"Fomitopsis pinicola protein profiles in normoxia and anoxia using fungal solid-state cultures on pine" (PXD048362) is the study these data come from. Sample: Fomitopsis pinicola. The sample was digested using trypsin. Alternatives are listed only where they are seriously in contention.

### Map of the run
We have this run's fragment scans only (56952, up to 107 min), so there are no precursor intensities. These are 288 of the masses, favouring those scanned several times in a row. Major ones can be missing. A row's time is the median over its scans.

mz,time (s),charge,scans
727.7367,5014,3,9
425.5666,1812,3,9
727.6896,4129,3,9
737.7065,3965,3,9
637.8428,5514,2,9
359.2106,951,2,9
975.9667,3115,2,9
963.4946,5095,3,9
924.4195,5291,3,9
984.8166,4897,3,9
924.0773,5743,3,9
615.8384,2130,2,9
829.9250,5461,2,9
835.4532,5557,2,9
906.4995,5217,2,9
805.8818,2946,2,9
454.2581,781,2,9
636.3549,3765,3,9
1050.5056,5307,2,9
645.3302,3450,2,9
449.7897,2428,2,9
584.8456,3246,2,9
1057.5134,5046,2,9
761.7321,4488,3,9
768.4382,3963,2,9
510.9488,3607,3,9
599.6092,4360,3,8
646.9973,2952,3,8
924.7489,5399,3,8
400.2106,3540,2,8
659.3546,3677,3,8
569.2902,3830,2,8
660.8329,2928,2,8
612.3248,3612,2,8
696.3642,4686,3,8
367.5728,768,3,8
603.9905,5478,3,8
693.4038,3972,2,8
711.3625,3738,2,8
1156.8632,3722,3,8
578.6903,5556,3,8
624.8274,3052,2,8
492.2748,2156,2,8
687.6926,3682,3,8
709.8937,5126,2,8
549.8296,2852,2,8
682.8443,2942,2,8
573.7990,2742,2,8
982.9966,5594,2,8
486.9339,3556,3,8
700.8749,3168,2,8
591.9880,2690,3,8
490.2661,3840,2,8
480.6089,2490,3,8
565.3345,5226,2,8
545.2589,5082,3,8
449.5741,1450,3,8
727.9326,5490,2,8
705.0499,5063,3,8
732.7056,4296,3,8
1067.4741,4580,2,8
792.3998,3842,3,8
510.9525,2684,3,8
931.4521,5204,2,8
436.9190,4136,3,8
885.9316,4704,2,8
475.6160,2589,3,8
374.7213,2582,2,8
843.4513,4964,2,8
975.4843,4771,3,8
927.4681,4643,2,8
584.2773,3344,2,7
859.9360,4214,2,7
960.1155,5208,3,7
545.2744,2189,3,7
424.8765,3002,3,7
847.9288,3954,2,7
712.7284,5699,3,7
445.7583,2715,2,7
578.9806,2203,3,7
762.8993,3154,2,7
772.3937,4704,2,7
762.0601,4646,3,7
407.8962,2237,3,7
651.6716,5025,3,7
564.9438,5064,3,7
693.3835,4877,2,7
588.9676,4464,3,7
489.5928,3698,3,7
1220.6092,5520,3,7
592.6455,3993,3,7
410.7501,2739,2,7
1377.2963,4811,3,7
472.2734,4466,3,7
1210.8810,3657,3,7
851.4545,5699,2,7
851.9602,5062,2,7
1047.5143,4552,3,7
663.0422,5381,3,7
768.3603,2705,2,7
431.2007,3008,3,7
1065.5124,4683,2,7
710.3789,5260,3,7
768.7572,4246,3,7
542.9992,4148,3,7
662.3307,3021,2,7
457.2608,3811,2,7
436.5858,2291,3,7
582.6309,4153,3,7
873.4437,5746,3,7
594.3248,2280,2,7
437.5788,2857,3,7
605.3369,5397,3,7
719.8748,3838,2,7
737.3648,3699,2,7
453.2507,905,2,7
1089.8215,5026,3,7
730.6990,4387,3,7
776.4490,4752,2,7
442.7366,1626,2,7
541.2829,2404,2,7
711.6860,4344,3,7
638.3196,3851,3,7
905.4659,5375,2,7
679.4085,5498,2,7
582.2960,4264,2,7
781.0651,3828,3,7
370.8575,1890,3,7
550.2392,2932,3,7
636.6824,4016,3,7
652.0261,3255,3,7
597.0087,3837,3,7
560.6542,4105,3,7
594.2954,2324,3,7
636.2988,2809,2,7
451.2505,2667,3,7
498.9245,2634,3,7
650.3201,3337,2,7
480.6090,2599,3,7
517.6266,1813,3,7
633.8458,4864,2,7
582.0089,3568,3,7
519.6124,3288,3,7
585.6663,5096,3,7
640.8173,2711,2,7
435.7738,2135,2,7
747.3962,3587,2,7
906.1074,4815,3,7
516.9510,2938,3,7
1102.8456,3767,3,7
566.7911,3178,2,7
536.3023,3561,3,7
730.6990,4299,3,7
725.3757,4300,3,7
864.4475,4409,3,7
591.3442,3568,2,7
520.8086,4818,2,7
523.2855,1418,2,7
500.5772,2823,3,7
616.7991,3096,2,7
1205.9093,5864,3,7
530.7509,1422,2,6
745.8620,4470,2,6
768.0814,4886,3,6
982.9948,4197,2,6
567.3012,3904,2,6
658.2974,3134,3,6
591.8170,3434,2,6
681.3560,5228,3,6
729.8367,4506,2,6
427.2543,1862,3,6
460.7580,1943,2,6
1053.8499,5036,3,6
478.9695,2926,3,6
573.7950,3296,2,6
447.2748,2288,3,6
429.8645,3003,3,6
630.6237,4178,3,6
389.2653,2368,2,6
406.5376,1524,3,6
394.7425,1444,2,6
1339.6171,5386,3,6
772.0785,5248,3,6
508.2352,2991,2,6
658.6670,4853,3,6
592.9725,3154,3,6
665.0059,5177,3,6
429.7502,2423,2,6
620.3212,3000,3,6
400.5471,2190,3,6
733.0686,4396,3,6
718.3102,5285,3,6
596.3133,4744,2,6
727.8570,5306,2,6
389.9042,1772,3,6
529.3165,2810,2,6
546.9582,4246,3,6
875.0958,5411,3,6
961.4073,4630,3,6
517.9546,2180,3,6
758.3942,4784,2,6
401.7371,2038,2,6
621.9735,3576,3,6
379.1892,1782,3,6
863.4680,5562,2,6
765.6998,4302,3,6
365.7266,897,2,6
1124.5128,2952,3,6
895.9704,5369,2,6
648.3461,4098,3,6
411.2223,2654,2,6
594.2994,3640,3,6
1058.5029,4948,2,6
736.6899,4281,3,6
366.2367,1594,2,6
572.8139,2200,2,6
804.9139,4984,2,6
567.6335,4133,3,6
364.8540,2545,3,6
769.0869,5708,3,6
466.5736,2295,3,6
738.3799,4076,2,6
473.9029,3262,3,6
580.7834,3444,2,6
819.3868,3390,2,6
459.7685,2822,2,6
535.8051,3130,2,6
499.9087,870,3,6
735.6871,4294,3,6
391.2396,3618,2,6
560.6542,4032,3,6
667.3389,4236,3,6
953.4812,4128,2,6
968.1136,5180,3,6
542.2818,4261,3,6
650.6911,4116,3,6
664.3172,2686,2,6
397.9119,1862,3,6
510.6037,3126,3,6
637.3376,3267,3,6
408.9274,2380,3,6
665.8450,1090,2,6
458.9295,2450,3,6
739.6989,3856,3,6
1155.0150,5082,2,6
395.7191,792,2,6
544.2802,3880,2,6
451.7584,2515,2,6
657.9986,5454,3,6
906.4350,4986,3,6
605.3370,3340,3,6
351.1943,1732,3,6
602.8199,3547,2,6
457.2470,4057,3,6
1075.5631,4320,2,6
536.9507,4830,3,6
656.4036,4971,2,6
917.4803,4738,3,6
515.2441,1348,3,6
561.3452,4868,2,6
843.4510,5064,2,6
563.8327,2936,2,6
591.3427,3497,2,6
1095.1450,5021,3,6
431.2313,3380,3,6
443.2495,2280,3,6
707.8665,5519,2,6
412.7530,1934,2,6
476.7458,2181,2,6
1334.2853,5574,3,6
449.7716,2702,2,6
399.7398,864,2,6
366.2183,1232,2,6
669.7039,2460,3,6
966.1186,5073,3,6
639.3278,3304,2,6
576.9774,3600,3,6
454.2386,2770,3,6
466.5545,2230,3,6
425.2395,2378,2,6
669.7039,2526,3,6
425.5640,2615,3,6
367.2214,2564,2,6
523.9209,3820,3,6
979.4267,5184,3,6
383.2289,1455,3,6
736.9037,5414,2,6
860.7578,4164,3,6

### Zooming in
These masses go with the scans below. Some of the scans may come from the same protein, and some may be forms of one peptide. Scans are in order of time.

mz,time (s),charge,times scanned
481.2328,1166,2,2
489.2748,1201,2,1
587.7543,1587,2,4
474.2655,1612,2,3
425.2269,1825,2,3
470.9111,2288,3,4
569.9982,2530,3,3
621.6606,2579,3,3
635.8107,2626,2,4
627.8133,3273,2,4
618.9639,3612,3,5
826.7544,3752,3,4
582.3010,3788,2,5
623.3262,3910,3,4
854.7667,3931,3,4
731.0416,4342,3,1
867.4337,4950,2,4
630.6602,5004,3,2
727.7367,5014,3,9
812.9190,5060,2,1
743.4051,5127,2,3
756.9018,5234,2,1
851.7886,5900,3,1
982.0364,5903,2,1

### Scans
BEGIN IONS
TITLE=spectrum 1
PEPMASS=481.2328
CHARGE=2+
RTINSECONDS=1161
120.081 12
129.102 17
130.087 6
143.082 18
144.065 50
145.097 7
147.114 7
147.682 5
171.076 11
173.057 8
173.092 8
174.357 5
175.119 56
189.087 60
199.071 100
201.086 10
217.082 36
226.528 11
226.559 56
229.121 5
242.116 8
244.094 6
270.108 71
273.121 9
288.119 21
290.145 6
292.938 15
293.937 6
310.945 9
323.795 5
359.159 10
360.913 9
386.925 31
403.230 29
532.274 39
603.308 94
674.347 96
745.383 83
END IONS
Explained peaks:
175.119  y1 +R
290.145  y2 +D
403.230  y3 +I
532.274  y4 +E
603.308  y5 +A
674.347  y6 +A
745.383  y7 +A
217.082  b2 +DT
288.119  b3 +A
359.159  b4 +A
273.121  y2-NH3
199.071  b2-H2O
270.108  b3-H2O
189.087  a2
143.082  int AA
145.097  int TA-CO
173.092  int TA
201.086  int AE
ID: DTAAAEIDR (99%)
From: Pyruvate decarboxylase (FOMPIDRAFT_1025354, S8DTF3, Fomitopsis schrenkii)

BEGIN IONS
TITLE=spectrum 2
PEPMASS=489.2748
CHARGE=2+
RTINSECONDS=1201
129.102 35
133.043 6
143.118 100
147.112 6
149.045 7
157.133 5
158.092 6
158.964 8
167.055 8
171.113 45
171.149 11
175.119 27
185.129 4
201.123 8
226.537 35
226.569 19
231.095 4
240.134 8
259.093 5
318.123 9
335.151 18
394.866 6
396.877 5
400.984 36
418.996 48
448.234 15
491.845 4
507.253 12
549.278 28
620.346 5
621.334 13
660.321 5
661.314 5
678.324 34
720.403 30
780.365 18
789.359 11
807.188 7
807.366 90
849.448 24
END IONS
Explained peaks:
175.119  y1 +R
621.334  y5
720.403  y6 +V
849.448  y7 +E
158.092  y1-NH3
240.134  b2-H2O
ID: KEVAEFVR (90%)
From: Pyruvate decarboxylase (FOMPIDRAFT_1025354, S8DTF3, Fomitopsis schrenkii)
Likely co-fragmented peptide: AVEETLC[Carbamidomethyl]R [z=2] - b2 171.113, y2 335.151, y3 448.234, y4 549.278, y5 678.324, y6 807.366

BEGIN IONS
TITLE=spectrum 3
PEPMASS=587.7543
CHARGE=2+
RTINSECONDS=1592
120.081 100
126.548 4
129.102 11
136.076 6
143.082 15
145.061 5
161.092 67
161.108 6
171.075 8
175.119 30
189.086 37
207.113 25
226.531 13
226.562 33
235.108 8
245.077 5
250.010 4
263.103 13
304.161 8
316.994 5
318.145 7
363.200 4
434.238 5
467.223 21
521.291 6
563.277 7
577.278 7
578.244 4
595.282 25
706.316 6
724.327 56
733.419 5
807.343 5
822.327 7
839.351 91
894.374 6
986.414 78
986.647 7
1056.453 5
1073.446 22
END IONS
Explained peaks:
175.119  y1 +R
304.161  y2 +E
467.223  y3 +Y
595.282  y4 +Q
724.327  y5 +E
839.351  y6 +D
986.414  y7 +F
1073.446  y8 +S
189.086  b2 +TS
706.316  y5-H2O
822.327  y6-NH3
171.075  b2-H2O
318.145  b3-H2O
161.092  a2
207.113  int SF-CO
235.108  int SF
245.077  int DE
263.103  int FD
120.081  imm F
136.076  imm Y
ID: TSFDEQYER (99%)
From: Pyruvate decarboxylase (FOMPIDRAFT_1025354, S8DTF3, Fomitopsis schrenkii)

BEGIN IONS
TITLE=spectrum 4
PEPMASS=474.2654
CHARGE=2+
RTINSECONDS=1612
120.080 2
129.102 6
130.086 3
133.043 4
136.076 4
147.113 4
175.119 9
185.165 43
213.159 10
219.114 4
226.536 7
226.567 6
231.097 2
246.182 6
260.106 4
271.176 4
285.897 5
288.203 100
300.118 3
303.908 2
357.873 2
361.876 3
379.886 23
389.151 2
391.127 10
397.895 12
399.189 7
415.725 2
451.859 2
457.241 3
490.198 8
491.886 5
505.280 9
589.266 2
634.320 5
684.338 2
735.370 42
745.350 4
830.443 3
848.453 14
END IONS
Explained peaks:
147.113  y1 +K
246.182  y2 +V
505.280  y4 +C[Carbamidomethyl]V
634.320  y5 +E
735.370  y6 +T
848.453  y7 +L
213.159  b2 +VL
129.102  y1-H2O
130.086  y1-NH3
830.443  y7-H2O
415.725  y7-H2O^2
684.338  b6-H2O
185.165  a2
389.151  int EC[Carbamidomethyl]V
391.127  int TEC[Carbamidomethyl]
490.198  int TEC[Carbamidomethyl]V
133.043  imm C(cam)
ID: VLTEC[Carbamidomethyl]VVK (99%)
From: Pyruvate decarboxylase (FOMPIDRAFT_1025354, S8DTF3, Fomitopsis schrenkii)

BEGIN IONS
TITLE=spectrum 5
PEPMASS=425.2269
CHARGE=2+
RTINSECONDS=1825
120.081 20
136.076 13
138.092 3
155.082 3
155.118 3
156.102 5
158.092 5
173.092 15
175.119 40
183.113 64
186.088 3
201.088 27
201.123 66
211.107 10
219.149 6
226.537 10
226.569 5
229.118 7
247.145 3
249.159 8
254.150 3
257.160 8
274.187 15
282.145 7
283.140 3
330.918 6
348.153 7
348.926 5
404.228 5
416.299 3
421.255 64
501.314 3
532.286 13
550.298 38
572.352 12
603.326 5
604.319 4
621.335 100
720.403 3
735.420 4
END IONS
Against scan 2, this peptide measures about 128.10 Da lighter. Shared peaks include that scan's y1, y5 and y6.
Explained peaks:
175.119  y1 +R
274.187  y2 +V
421.255  y3 +F
550.298  y4 +E
621.335  y5 +A
720.403  y6 +V
229.118  b2 +EV
158.092  y1-NH3
257.160  y2-NH3
404.228  y3-NH3
532.286  y4-H2O
603.326  y5-H2O
211.107  b2-H2O
282.145  b3-H2O
201.123  a2
173.092  int AE-CO
201.088  int AE
219.149  int FV-CO
247.145  int FV
348.153  int AEF
120.081  imm F
ID: EVAEFVR (99%)
From: Pyruvate decarboxylase (FOMPIDRAFT_1025354, S8DTF3, Fomitopsis schrenkii)

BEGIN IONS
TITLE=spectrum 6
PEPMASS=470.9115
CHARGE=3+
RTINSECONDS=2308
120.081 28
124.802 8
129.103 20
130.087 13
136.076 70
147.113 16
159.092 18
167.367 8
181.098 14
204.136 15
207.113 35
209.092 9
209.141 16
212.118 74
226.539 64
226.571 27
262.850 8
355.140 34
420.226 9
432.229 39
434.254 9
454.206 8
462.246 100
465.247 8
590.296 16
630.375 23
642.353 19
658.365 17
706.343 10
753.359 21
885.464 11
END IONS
Explained peaks:
147.113  y1 +K
204.136  y2 +G
432.229  y4 +PM
590.296  y6 +SA
753.359  y7 +Y
462.246  b4
658.365  b6 +PV
129.103  y1-H2O
130.087  y1-NH3
434.254  a4
630.375  a6
120.081  imm F
136.076  imm Y
ID: RTGFPVYSAPMGK (99%)
From: Pyruvate decarboxylase (FOMPIDRAFT_1025354, S8DTF3, Fomitopsis schrenkii)

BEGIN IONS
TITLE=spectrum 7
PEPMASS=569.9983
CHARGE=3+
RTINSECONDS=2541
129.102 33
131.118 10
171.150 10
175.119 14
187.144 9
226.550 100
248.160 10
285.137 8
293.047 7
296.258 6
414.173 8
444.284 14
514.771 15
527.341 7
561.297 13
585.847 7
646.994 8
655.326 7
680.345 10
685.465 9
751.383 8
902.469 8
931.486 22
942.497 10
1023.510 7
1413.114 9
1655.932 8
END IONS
Explained peaks:
248.160  y2 +TK
444.284  y4 +PV
685.465  y6 +KI
527.341  y10^2
655.326  b5
129.102  y1-H2O
ID: LQHFEPTAVKIPVTK (90%)
From: Pyruvate decarboxylase (FOMPIDRAFT_1025354, S8DTF3, Fomitopsis schrenkii)

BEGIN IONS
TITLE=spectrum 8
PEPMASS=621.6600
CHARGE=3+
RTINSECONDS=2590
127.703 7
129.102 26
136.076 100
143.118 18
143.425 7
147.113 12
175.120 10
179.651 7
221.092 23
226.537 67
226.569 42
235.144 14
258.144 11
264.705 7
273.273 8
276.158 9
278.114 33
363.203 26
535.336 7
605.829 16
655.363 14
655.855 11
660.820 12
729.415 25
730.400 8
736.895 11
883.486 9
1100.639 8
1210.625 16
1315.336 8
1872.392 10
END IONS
Explained peaks:
147.113  y1 +K
276.158  y2 +E
729.415  y6
1210.625  y11
605.829  y11^2
655.363  y12^2 +V
736.895  y13^2 +Y
221.092  b2 +YG
278.114  b3 +G
129.102  y1-H2O
258.144  y2-H2O
136.076  imm Y
ID: YGGIYVGSLSHPDIKEK (99%)
From: Pyruvate decarboxylase (FOMPIDRAFT_1025354, S8DTF3, Fomitopsis schrenkii)

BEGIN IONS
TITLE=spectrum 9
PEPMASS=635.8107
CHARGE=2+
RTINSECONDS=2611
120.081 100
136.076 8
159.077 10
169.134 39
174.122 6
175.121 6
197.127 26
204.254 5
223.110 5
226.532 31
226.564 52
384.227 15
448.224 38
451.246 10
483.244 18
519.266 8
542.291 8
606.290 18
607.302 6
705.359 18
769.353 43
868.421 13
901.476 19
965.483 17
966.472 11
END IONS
Explained peaks:
448.224  y4
519.266  y5 +A
606.290  y6 +S
769.353  y7 +Y
868.421  y8 +V
965.483  y9 +P
483.244  y9^2
159.077  b2 +TG
384.227  y4-CH4SO
542.291  y6-CH4SO
705.359  y7-CH4SO
901.476  y9-CH4SO
451.246  y9-CH4SO^2
169.134  int PV-CO
197.127  int PV
120.081  imm F
136.076  imm Y
ID: TGFPVYSAPM[Oxidation]GK (99%)
From: Pyruvate decarboxylase (FOMPIDRAFT_1025354, S8DTF3, Fomitopsis schrenkii)

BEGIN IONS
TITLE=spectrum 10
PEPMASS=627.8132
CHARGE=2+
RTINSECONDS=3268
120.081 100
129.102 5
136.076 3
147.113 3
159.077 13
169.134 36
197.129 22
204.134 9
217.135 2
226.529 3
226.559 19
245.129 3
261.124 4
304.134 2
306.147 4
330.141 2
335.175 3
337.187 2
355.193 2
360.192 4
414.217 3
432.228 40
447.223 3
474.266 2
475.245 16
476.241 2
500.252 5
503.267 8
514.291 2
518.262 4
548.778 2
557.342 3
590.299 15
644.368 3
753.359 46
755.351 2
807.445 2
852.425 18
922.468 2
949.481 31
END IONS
Compared with scan 9, this peptide measures about 15.99 Da lighter. The peaks in common include that scan's b2. Shifted by that mass: scan 9's y4 to 432.228, y5 to 503.267, y6 to 590.299, y7 to 753.359, y8 to 852.425.
Explained peaks:
147.113  y1 +K
204.134  y2 +G
335.175  y3 +M
432.228  y4 +P
503.267  y5 +A
590.299  y6 +S
753.359  y7 +Y
852.425  y8 +V
949.481  y9 +P
475.245  y9^2
548.778  y10^2 +F
159.077  b2 +TG
306.147  b3 +F
129.102  y1-H2O
414.217  y4-H2O
169.134  int PV-CO
197.129  int PV
217.135  int FP-CO
245.129  int FP
360.192  int PVY
447.223  int PVYS
518.262  int PVYSA
120.081  imm F
136.076  imm Y
ID: TGFPVYSAPMGK (99%)
From: Pyruvate decarboxylase (FOMPIDRAFT_1025354, S8DTF3, Fomitopsis schrenkii)

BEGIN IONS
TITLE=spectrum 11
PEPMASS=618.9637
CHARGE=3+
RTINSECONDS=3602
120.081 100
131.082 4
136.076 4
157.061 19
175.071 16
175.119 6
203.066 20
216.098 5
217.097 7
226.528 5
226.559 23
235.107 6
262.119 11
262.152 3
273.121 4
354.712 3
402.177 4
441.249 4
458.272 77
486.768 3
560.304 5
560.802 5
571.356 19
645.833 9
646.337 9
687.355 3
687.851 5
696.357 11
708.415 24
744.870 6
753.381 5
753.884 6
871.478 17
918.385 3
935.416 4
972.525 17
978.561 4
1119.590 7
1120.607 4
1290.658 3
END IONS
Explained peaks:
175.119  y1 +R
262.152  y2 +S
458.272  y4 +PV
571.356  y5 +I
708.415  y6 +H
354.712  y6^2
871.478  y7 +Y
972.525  y8 +T
486.768  y8^2
1119.590  y9 +F
560.304  y9^2
1290.658  y11 +GN
645.833  y11^2
696.357  y12^2 +T
753.381  y13^2 +N
203.066  b2 +SD
441.249  y4-NH3
687.355  y12-H2O^2
744.870  y13-NH3^2
175.071  a2
216.098  int NT
262.119  int FN
273.121  int NTG
402.177  int TYH
120.081  imm F
136.076  imm Y
560.802  y9^2 M+1
646.337  y11^2 M+1
687.851  y12-H2O^2 M+1
753.884  y13^2 M+1
ID: SDFNTGNFTYHIPVSR (99%)
From: Pyruvate decarboxylase (FOMPIDRAFT_1025354, S8DTF3, Fomitopsis schrenkii)

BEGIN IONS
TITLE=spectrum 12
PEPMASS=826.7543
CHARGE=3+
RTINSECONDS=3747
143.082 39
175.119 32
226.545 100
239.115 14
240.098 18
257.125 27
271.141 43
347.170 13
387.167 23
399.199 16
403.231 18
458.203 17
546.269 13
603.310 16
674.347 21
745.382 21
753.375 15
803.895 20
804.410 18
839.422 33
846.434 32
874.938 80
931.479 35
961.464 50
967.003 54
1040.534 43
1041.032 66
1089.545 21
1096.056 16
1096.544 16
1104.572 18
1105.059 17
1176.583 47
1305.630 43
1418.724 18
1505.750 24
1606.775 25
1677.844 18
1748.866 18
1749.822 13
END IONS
Against scan 1, the neutral mass is about 1516.79 Da heavier. The peaks in common include scan 1's y1, y3, y5, y6 and y7.
Explained peaks:
175.119  y1 +R
403.231  y3 +ID
603.310  y5 +AE
674.347  y6 +A
745.382  y7 +A
846.434  y8 +T
961.464  y9 +D
1089.545  y10 +K
1176.583  y11 +S
1305.630  y12 +E
1418.724  y13 +L
1505.750  y14 +S
753.375  y14^2
803.895  y15^2 +T
1677.844  y16 +A
839.422  y16^2
1748.866  y17 +A
874.938  y17^2
931.479  y18^2 +I
967.003  y19^2 +A
1040.534  y20^2 +F
1104.572  y21^2 +Q
143.082  b2 +AA
271.141  b3 +Q
399.199  b4 +Q
546.269  b5 +F
1096.056  y21-NH3^2
257.125  int QQ
347.170  int QFA
1041.032  y20^2 M+1
ID: AAQQFAIAATSLESKDTAAAEIDR (99%)
From: Pyruvate decarboxylase (FOMPIDRAFT_1025354, S8DTF3, Fomitopsis schrenkii)

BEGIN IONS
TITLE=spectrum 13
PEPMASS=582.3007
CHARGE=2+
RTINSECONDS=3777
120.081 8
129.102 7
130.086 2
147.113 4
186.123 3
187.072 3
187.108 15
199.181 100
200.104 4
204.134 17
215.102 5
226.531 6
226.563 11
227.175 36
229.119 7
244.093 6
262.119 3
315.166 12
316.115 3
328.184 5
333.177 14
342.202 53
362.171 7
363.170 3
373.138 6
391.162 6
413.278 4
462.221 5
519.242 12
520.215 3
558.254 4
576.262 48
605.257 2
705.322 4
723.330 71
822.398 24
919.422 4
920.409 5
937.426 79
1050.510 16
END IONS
Explained peaks:
147.113  y1 +K
204.134  y2 +G
333.177  y3 +E
462.221  y4 +E
519.242  y5 +G
576.262  y6 +G
723.330  y7 +F
362.171  y7^2
822.398  y8 +V
937.426  y9 +D
1050.510  y10 +L
227.175  b2 +LL
342.202  b3 +D
129.102  y1-H2O
130.086  y1-NH3
186.123  y2-H2O
187.108  y2-NH3
315.166  y3-H2O
558.254  y6-H2O
705.322  y7-H2O
919.422  y9-H2O
199.181  a2
187.072  int GE
215.102  int DV
229.119  int LD
244.093  int GGE
262.119  int FGG
316.115  int GEE
328.184  int LDV
373.138  int GGEE
391.162  int FGGE
120.081  imm F
ID: LLDVFGGEEGK (99%)
From: Pyruvate decarboxylase (FOMPIDRAFT_1025354, S8DTF3, Fomitopsis schrenkii)

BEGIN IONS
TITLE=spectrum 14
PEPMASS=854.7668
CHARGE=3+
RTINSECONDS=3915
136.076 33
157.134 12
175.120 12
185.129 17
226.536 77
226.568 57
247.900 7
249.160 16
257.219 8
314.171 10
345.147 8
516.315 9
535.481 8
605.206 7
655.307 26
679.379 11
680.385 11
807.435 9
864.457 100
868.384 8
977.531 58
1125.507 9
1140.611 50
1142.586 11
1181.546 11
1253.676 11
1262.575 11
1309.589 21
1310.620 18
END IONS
Explained peaks:
175.120  y1 +R
516.315  y4 +LVE
679.379  y5 +Y
807.435  y6 +Q
864.457  y7 +G
977.531  y8 +I
1140.611  y9 +Y
1253.676  y10 +I
185.129  b2 +IA
314.171  b3 +E
1181.546  b11
1309.589  b12 +Q
655.307  b12^2
157.134  a2
136.076  imm Y
ID: IAEQSPHTTSEQIYIGQYLVER (99%)
From: Pyruvate decarboxylase (FOMPIDRAFT_1025354, S8DTF3, Fomitopsis schrenkii)

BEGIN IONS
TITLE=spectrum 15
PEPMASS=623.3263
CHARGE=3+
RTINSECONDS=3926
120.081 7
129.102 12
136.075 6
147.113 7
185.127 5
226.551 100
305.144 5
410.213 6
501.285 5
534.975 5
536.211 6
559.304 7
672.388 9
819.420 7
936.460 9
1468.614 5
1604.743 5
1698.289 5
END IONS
Explained peaks:
147.113  y1 +K
936.460  y8
559.304  b5
672.388  b6 +L
819.420  b7 +M[Oxidation]
410.213  b7^2
129.102  y1-H2O
136.075  imm Y
ID: ARPAYLM[Oxidation]LPTDLAYEK (90%)
From: Pyruvate decarboxylase (FOMPIDRAFT_1025354, S8DTF3, Fomitopsis schrenkii)

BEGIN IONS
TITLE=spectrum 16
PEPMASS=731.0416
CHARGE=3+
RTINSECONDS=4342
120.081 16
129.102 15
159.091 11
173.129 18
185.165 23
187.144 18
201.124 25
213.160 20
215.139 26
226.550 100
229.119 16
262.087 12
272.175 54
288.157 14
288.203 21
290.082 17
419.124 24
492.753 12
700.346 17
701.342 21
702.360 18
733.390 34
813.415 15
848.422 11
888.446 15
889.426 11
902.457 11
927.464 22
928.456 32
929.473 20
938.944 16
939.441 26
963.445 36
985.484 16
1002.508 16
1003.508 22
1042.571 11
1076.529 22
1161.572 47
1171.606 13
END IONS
Explained peaks:
733.390  y7
848.422  y8 +D
963.445  y9 +D
1076.529  y10 +L
229.119  b2 +VE
1002.508  b9
129.102  y1-H2O
1171.606  y11-H2O
985.484  b9-NH3
492.753  b9-H2O^2
201.124  a2
120.081  imm F
ID: VETKTELSNLLDDPEFAAAK (90%)
From: Pyruvate decarboxylase (FOMPIDRAFT_1025354, S8DTF3, Fomitopsis schrenkii)

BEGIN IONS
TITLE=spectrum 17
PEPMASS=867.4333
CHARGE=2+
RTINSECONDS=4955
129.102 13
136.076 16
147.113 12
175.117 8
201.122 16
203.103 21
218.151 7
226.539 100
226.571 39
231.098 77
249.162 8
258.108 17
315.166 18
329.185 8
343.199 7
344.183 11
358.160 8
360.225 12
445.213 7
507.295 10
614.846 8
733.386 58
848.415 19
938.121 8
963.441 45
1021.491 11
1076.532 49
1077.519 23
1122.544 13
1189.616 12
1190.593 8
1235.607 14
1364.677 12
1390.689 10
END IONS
Against scan 16, this peptide measures about 457.25 Da lighter. The peaks in common include scan 16's y7, y8, y9 and y10.
Explained peaks:
147.113  y1 +K
218.151  y2 +A
360.225  y4 +AA
507.295  y5 +F
733.386  y7 +PE
848.415  y8 +D
963.441  y9 +D
1076.532  y10 +L
1189.616  y11 +L
1390.689  y13 +SN
231.098  b2 +TE
344.183  b3 +L
129.102  y1-H2O
201.122  y2-NH3
343.199  y4-NH3
203.103  a2
315.166  int LSN
ID: TELSNLLDDPEFAAAK (99%)
From: Pyruvate decarboxylase (FOMPIDRAFT_1025354, S8DTF3, Fomitopsis schrenkii)

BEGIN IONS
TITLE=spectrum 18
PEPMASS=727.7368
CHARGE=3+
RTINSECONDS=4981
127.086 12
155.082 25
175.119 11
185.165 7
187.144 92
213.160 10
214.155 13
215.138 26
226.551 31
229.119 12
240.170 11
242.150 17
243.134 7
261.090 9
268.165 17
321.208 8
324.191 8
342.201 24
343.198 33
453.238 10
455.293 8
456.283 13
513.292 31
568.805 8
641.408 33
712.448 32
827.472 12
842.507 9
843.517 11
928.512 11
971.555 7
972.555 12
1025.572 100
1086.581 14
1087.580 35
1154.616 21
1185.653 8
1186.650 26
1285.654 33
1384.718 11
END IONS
Explained peaks:
175.119  y1 +R
641.408  y6
321.208  y6^2
712.448  y7 +A
827.472  y8 +D
928.512  y9 +T
1025.572  y10 +P
513.292  y10^2
1154.616  y11 +E
1285.654  y12 +M
1384.718  y13 +V
215.138  b2 +TI
343.198  b3 +Q
456.283  b4 +L
568.805  y11-H2O^2
187.144  a2
185.165  int LV-CO
213.160  int LV
214.155  int IQ-CO
229.119  int VE
242.150  int IQ
243.134  int EL
261.090  int ME
324.191  int LVE-H2O
342.201  int LVE
ID: TIQLVELVMEPTDAPGALKR (99%)
From: Pyruvate decarboxylase (FOMPIDRAFT_1025354, S8DTF3, Fomitopsis schrenkii)
Likely co-fragmented peptide: GPIVDEGALVDVLR [z=2] - b2 155.082, b3 268.165, y8 842.507, y9 971.555, y10 1086.581, y11 1185.653

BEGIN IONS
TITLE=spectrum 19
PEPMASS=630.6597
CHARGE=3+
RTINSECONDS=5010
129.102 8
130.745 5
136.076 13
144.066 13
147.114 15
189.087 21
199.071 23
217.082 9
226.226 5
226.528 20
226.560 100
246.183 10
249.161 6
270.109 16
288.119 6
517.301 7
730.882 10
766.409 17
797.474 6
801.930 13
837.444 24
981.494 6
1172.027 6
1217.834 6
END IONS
Explained peaks:
147.114  y1 +K
246.183  y2 +V
730.882  y12^2
766.409  y13^2 +A
801.930  y14^2 +A
837.444  y15^2 +A
217.082  b2 +DT
288.119  b3 +A
129.102  y1-H2O
199.071  b2-H2O
270.109  b3-H2O
189.087  a2
ID: DTAAAEIDRVLTEC[Carbamidomethyl]VVK (90%)
From: Pyruvate decarboxylase (FOMPIDRAFT_1025354, S8DTF3, Fomitopsis schrenkii)

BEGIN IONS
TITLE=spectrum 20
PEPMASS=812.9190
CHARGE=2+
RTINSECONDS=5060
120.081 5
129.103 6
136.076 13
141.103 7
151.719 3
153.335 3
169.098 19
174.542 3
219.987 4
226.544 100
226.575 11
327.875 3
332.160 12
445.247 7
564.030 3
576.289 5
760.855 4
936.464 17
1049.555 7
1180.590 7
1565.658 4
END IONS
Explained peaks:
936.464  y8
1049.555  y9 +L
1180.590  y10 +M
169.098  b2 +PA
332.160  b3 +Y
445.247  b4 +L
576.289  b5 +M
129.103  y1-H2O
141.103  a2
136.076  imm Y
ID: PAYLMLPTDLAYEK (90%)
From: Pyruvate decarboxylase (FOMPIDRAFT_1025354, S8DTF3, Fomitopsis schrenkii)

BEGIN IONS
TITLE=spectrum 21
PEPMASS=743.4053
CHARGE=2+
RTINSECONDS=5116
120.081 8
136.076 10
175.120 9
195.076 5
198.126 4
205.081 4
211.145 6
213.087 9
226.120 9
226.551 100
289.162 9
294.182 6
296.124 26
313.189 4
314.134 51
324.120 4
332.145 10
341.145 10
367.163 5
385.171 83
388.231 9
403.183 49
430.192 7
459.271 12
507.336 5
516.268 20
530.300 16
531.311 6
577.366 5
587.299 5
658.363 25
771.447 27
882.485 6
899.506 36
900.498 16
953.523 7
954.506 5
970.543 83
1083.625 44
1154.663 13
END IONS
Explained peaks:
175.120  y1 +R
289.162  y2 +N
388.231  y3 +V
459.271  y4 +A
530.300  y5 +A
658.363  y6 +Q
771.447  y7 +L
899.506  y8 +Q
970.543  y9 +A
1083.625  y10 +I
1154.663  y11 +A
332.145  b3 +[Acetyl]-STT
403.183  b4 +A
516.268  b5 +I
587.299  b6 +A
882.485  y8-NH3
953.523  y9-NH3
213.087  b2-H2O
314.134  b3-H2O
385.171  b4-H2O
313.189  int IAQ
ID: [Acetyl]-STTAIAQLQAAVNR (99%)
From: Pyruvate decarboxylase (FOMPIDRAFT_1025354, S8DTF3, Fomitopsis schrenkii)

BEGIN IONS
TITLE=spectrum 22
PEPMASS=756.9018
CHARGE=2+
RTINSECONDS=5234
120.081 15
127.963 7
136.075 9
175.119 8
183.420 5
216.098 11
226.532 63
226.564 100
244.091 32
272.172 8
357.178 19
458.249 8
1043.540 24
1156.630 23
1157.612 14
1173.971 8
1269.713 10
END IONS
Explained peaks:
175.119  y1 +R
272.172  y2 +P
458.249  y3 +W
1043.540  y8
1156.630  y9 +I
1269.713  y10 +I
244.091  b2 +NE
357.178  b3 +I
216.098  a2
ID: NEIISQAWLWPR (99%)
From: Pyruvate decarboxylase (FOMPIDRAFT_1025354, S8DTF3, Fomitopsis schrenkii)

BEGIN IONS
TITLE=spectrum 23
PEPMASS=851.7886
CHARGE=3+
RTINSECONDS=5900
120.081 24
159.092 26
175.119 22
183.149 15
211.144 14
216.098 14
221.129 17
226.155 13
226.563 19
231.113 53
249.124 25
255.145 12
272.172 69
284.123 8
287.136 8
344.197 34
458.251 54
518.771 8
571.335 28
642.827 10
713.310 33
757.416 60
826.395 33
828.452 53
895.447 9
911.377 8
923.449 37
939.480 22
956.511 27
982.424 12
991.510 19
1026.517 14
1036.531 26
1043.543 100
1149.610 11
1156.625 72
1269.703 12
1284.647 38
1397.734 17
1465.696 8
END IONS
Relative to scan 22, this peptide measures about 1040.55 Da heavier. Recurring here: that scan's y1, y2, y3, y8, y9 and y10. Moved by the same mass: that scan's b2 to 1284.647 (b11 here), b3 to 1397.734 (b12 here).
Explained peaks:
175.119  y1 +R
272.172  y2 +P
458.251  y3 +W
571.335  y4 +L
757.416  y5 +W
828.452  y6 +A
956.511  y7 +Q
1043.543  y8 +S
1156.625  y9 +I
1269.703  y10 +I
991.510  y16^2
249.124  b2 +FT
1284.647  b11
642.827  b11^2
1397.734  b12 +I
255.145  y2-NH3
939.480  y7-NH3
1026.517  y8-NH3
231.113  b2-H2O
344.197  b3-H2O
221.129  a2
183.149  int LP-CO
211.144  int LP
216.098  int SQ
226.155  int PK
287.136  int SQA
713.310  int PKEDNE
120.081  imm F
159.092  imm W
ID: FTLPLPKEDNEIISQAWLWPR (99%)
From: Pyruvate decarboxylase (FOMPIDRAFT_1025354, S8DTF3, Fomitopsis schrenkii)

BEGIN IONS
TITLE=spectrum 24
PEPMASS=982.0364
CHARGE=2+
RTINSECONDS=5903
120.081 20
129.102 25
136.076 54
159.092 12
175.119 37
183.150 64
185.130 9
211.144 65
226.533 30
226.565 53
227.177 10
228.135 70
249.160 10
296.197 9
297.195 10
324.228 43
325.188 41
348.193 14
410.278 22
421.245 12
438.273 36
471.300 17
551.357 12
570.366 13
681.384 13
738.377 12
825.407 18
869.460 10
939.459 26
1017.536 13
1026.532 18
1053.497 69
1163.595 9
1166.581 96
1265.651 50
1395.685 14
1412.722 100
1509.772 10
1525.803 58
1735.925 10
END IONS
Explained peaks:
175.119  y1 +R
738.377  y6
825.407  y7 +S
939.459  y8 +N
1053.497  y9 +N
1166.581  y10 +L
1265.651  y11 +V
1412.722  y12 +F
1525.803  y13 +I
1735.925  y15 +PI
228.135  b2 +LN
325.188  b3 +P
438.273  b4 +I
551.357  b5 +I
1395.685  y12-NH3
421.245  b4-NH3
297.195  a3
410.278  a4
183.150  int PI-CO
211.144  int PI
227.177  int II
324.228  int PII
471.300  int PIIF
570.366  int PIIFV
120.081  imm F
136.076  imm Y
ID: LNPIIFVLNNSGYTIER (99%)
From: Pyruvate decarboxylase (FOMPIDRAFT_1025354, S8DTF3, Fomitopsis schrenkii)

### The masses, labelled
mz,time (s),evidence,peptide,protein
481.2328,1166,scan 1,DTAAAEIDR,Pyruvate decarboxylase (S8DTF3)
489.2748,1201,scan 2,KEVAEFVR,Pyruvate decarboxylase (S8DTF3)
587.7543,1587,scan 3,TSFDEQYER,Pyruvate decarboxylase (S8DTF3)
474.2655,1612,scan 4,VLTEC[Carbamidomethyl]VVK,Pyruvate decarboxylase (S8DTF3)
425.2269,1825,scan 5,EVAEFVR,Pyruvate decarboxylase (S8DTF3)
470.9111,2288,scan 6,RTGFPVYSAPMGK,Pyruvate decarboxylase (S8DTF3)
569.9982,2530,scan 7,LQHFEPTAVKIPVTK,Pyruvate decarboxylase (S8DTF3)
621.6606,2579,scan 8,YGGIYVGSLSHPDIKEK,Pyruvate decarboxylase (S8DTF3)
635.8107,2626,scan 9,TGFPVYSAPM[Oxidation]GK,Pyruvate decarboxylase (S8DTF3)
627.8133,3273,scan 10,TGFPVYSAPMGK,Pyruvate decarboxylase (S8DTF3)
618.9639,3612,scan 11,SDFNTGNFTYHIPVSR,Pyruvate decarboxylase (S8DTF3)
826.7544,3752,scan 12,AAQQFAIAATSLESKDTAAAEIDR,Pyruvate decarboxylase (S8DTF3)
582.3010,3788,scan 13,LLDVFGGEEGK,Pyruvate decarboxylase (S8DTF3)
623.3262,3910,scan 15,ARPAYLM[Oxidation]LPTDLAYEK,Pyruvate decarboxylase (S8DTF3)
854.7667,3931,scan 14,IAEQSPHTTSEQIYIGQYLVER,Pyruvate decarboxylase (S8DTF3)
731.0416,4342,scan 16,VETKTELSNLLDDPEFAAAK,Pyruvate decarboxylase (S8DTF3)
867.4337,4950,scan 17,TELSNLLDDPEFAAAK,Pyruvate decarboxylase (S8DTF3)
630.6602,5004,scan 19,DTAAAEIDRVLTEC[Carbamidomethyl]VVK,Pyruvate decarboxylase (S8DTF3)
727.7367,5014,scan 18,TIQLVELVMEPTDAPGALKR,Pyruvate decarboxylase (S8DTF3)
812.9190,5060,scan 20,PAYLMLPTDLAYEK,Pyruvate decarboxylase (S8DTF3)
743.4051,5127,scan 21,[Acetyl]-STTAIAQLQAAVNR,Pyruvate decarboxylase (S8DTF3)
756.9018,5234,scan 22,NEIISQAWLWPR,Pyruvate decarboxylase (S8DTF3)
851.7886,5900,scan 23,FTLPLPKEDNEIISQAWLWPR,Pyruvate decarboxylase (S8DTF3)
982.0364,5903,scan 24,LNPIIFVLNNSGYTIER,Pyruvate decarboxylase (S8DTF3)

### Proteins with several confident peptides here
- Scans 1, 2, 3, 4, 5, 6, 7, 8, 9, 10, 11, 12, 13, 14, 15, 16, 17, 18, 19, 20, 21, 22, 23 and 24: 23 peptides of Pyruvate decarboxylase (FOMPIDRAFT_1025354, S8DTF3, Fomitopsis schrenkii). These scans cover residues 2-15, 25-46, 147-194, 249-295, 310-325, 357-392, 480-496, 516-526 and 533-572 of its 589 residues.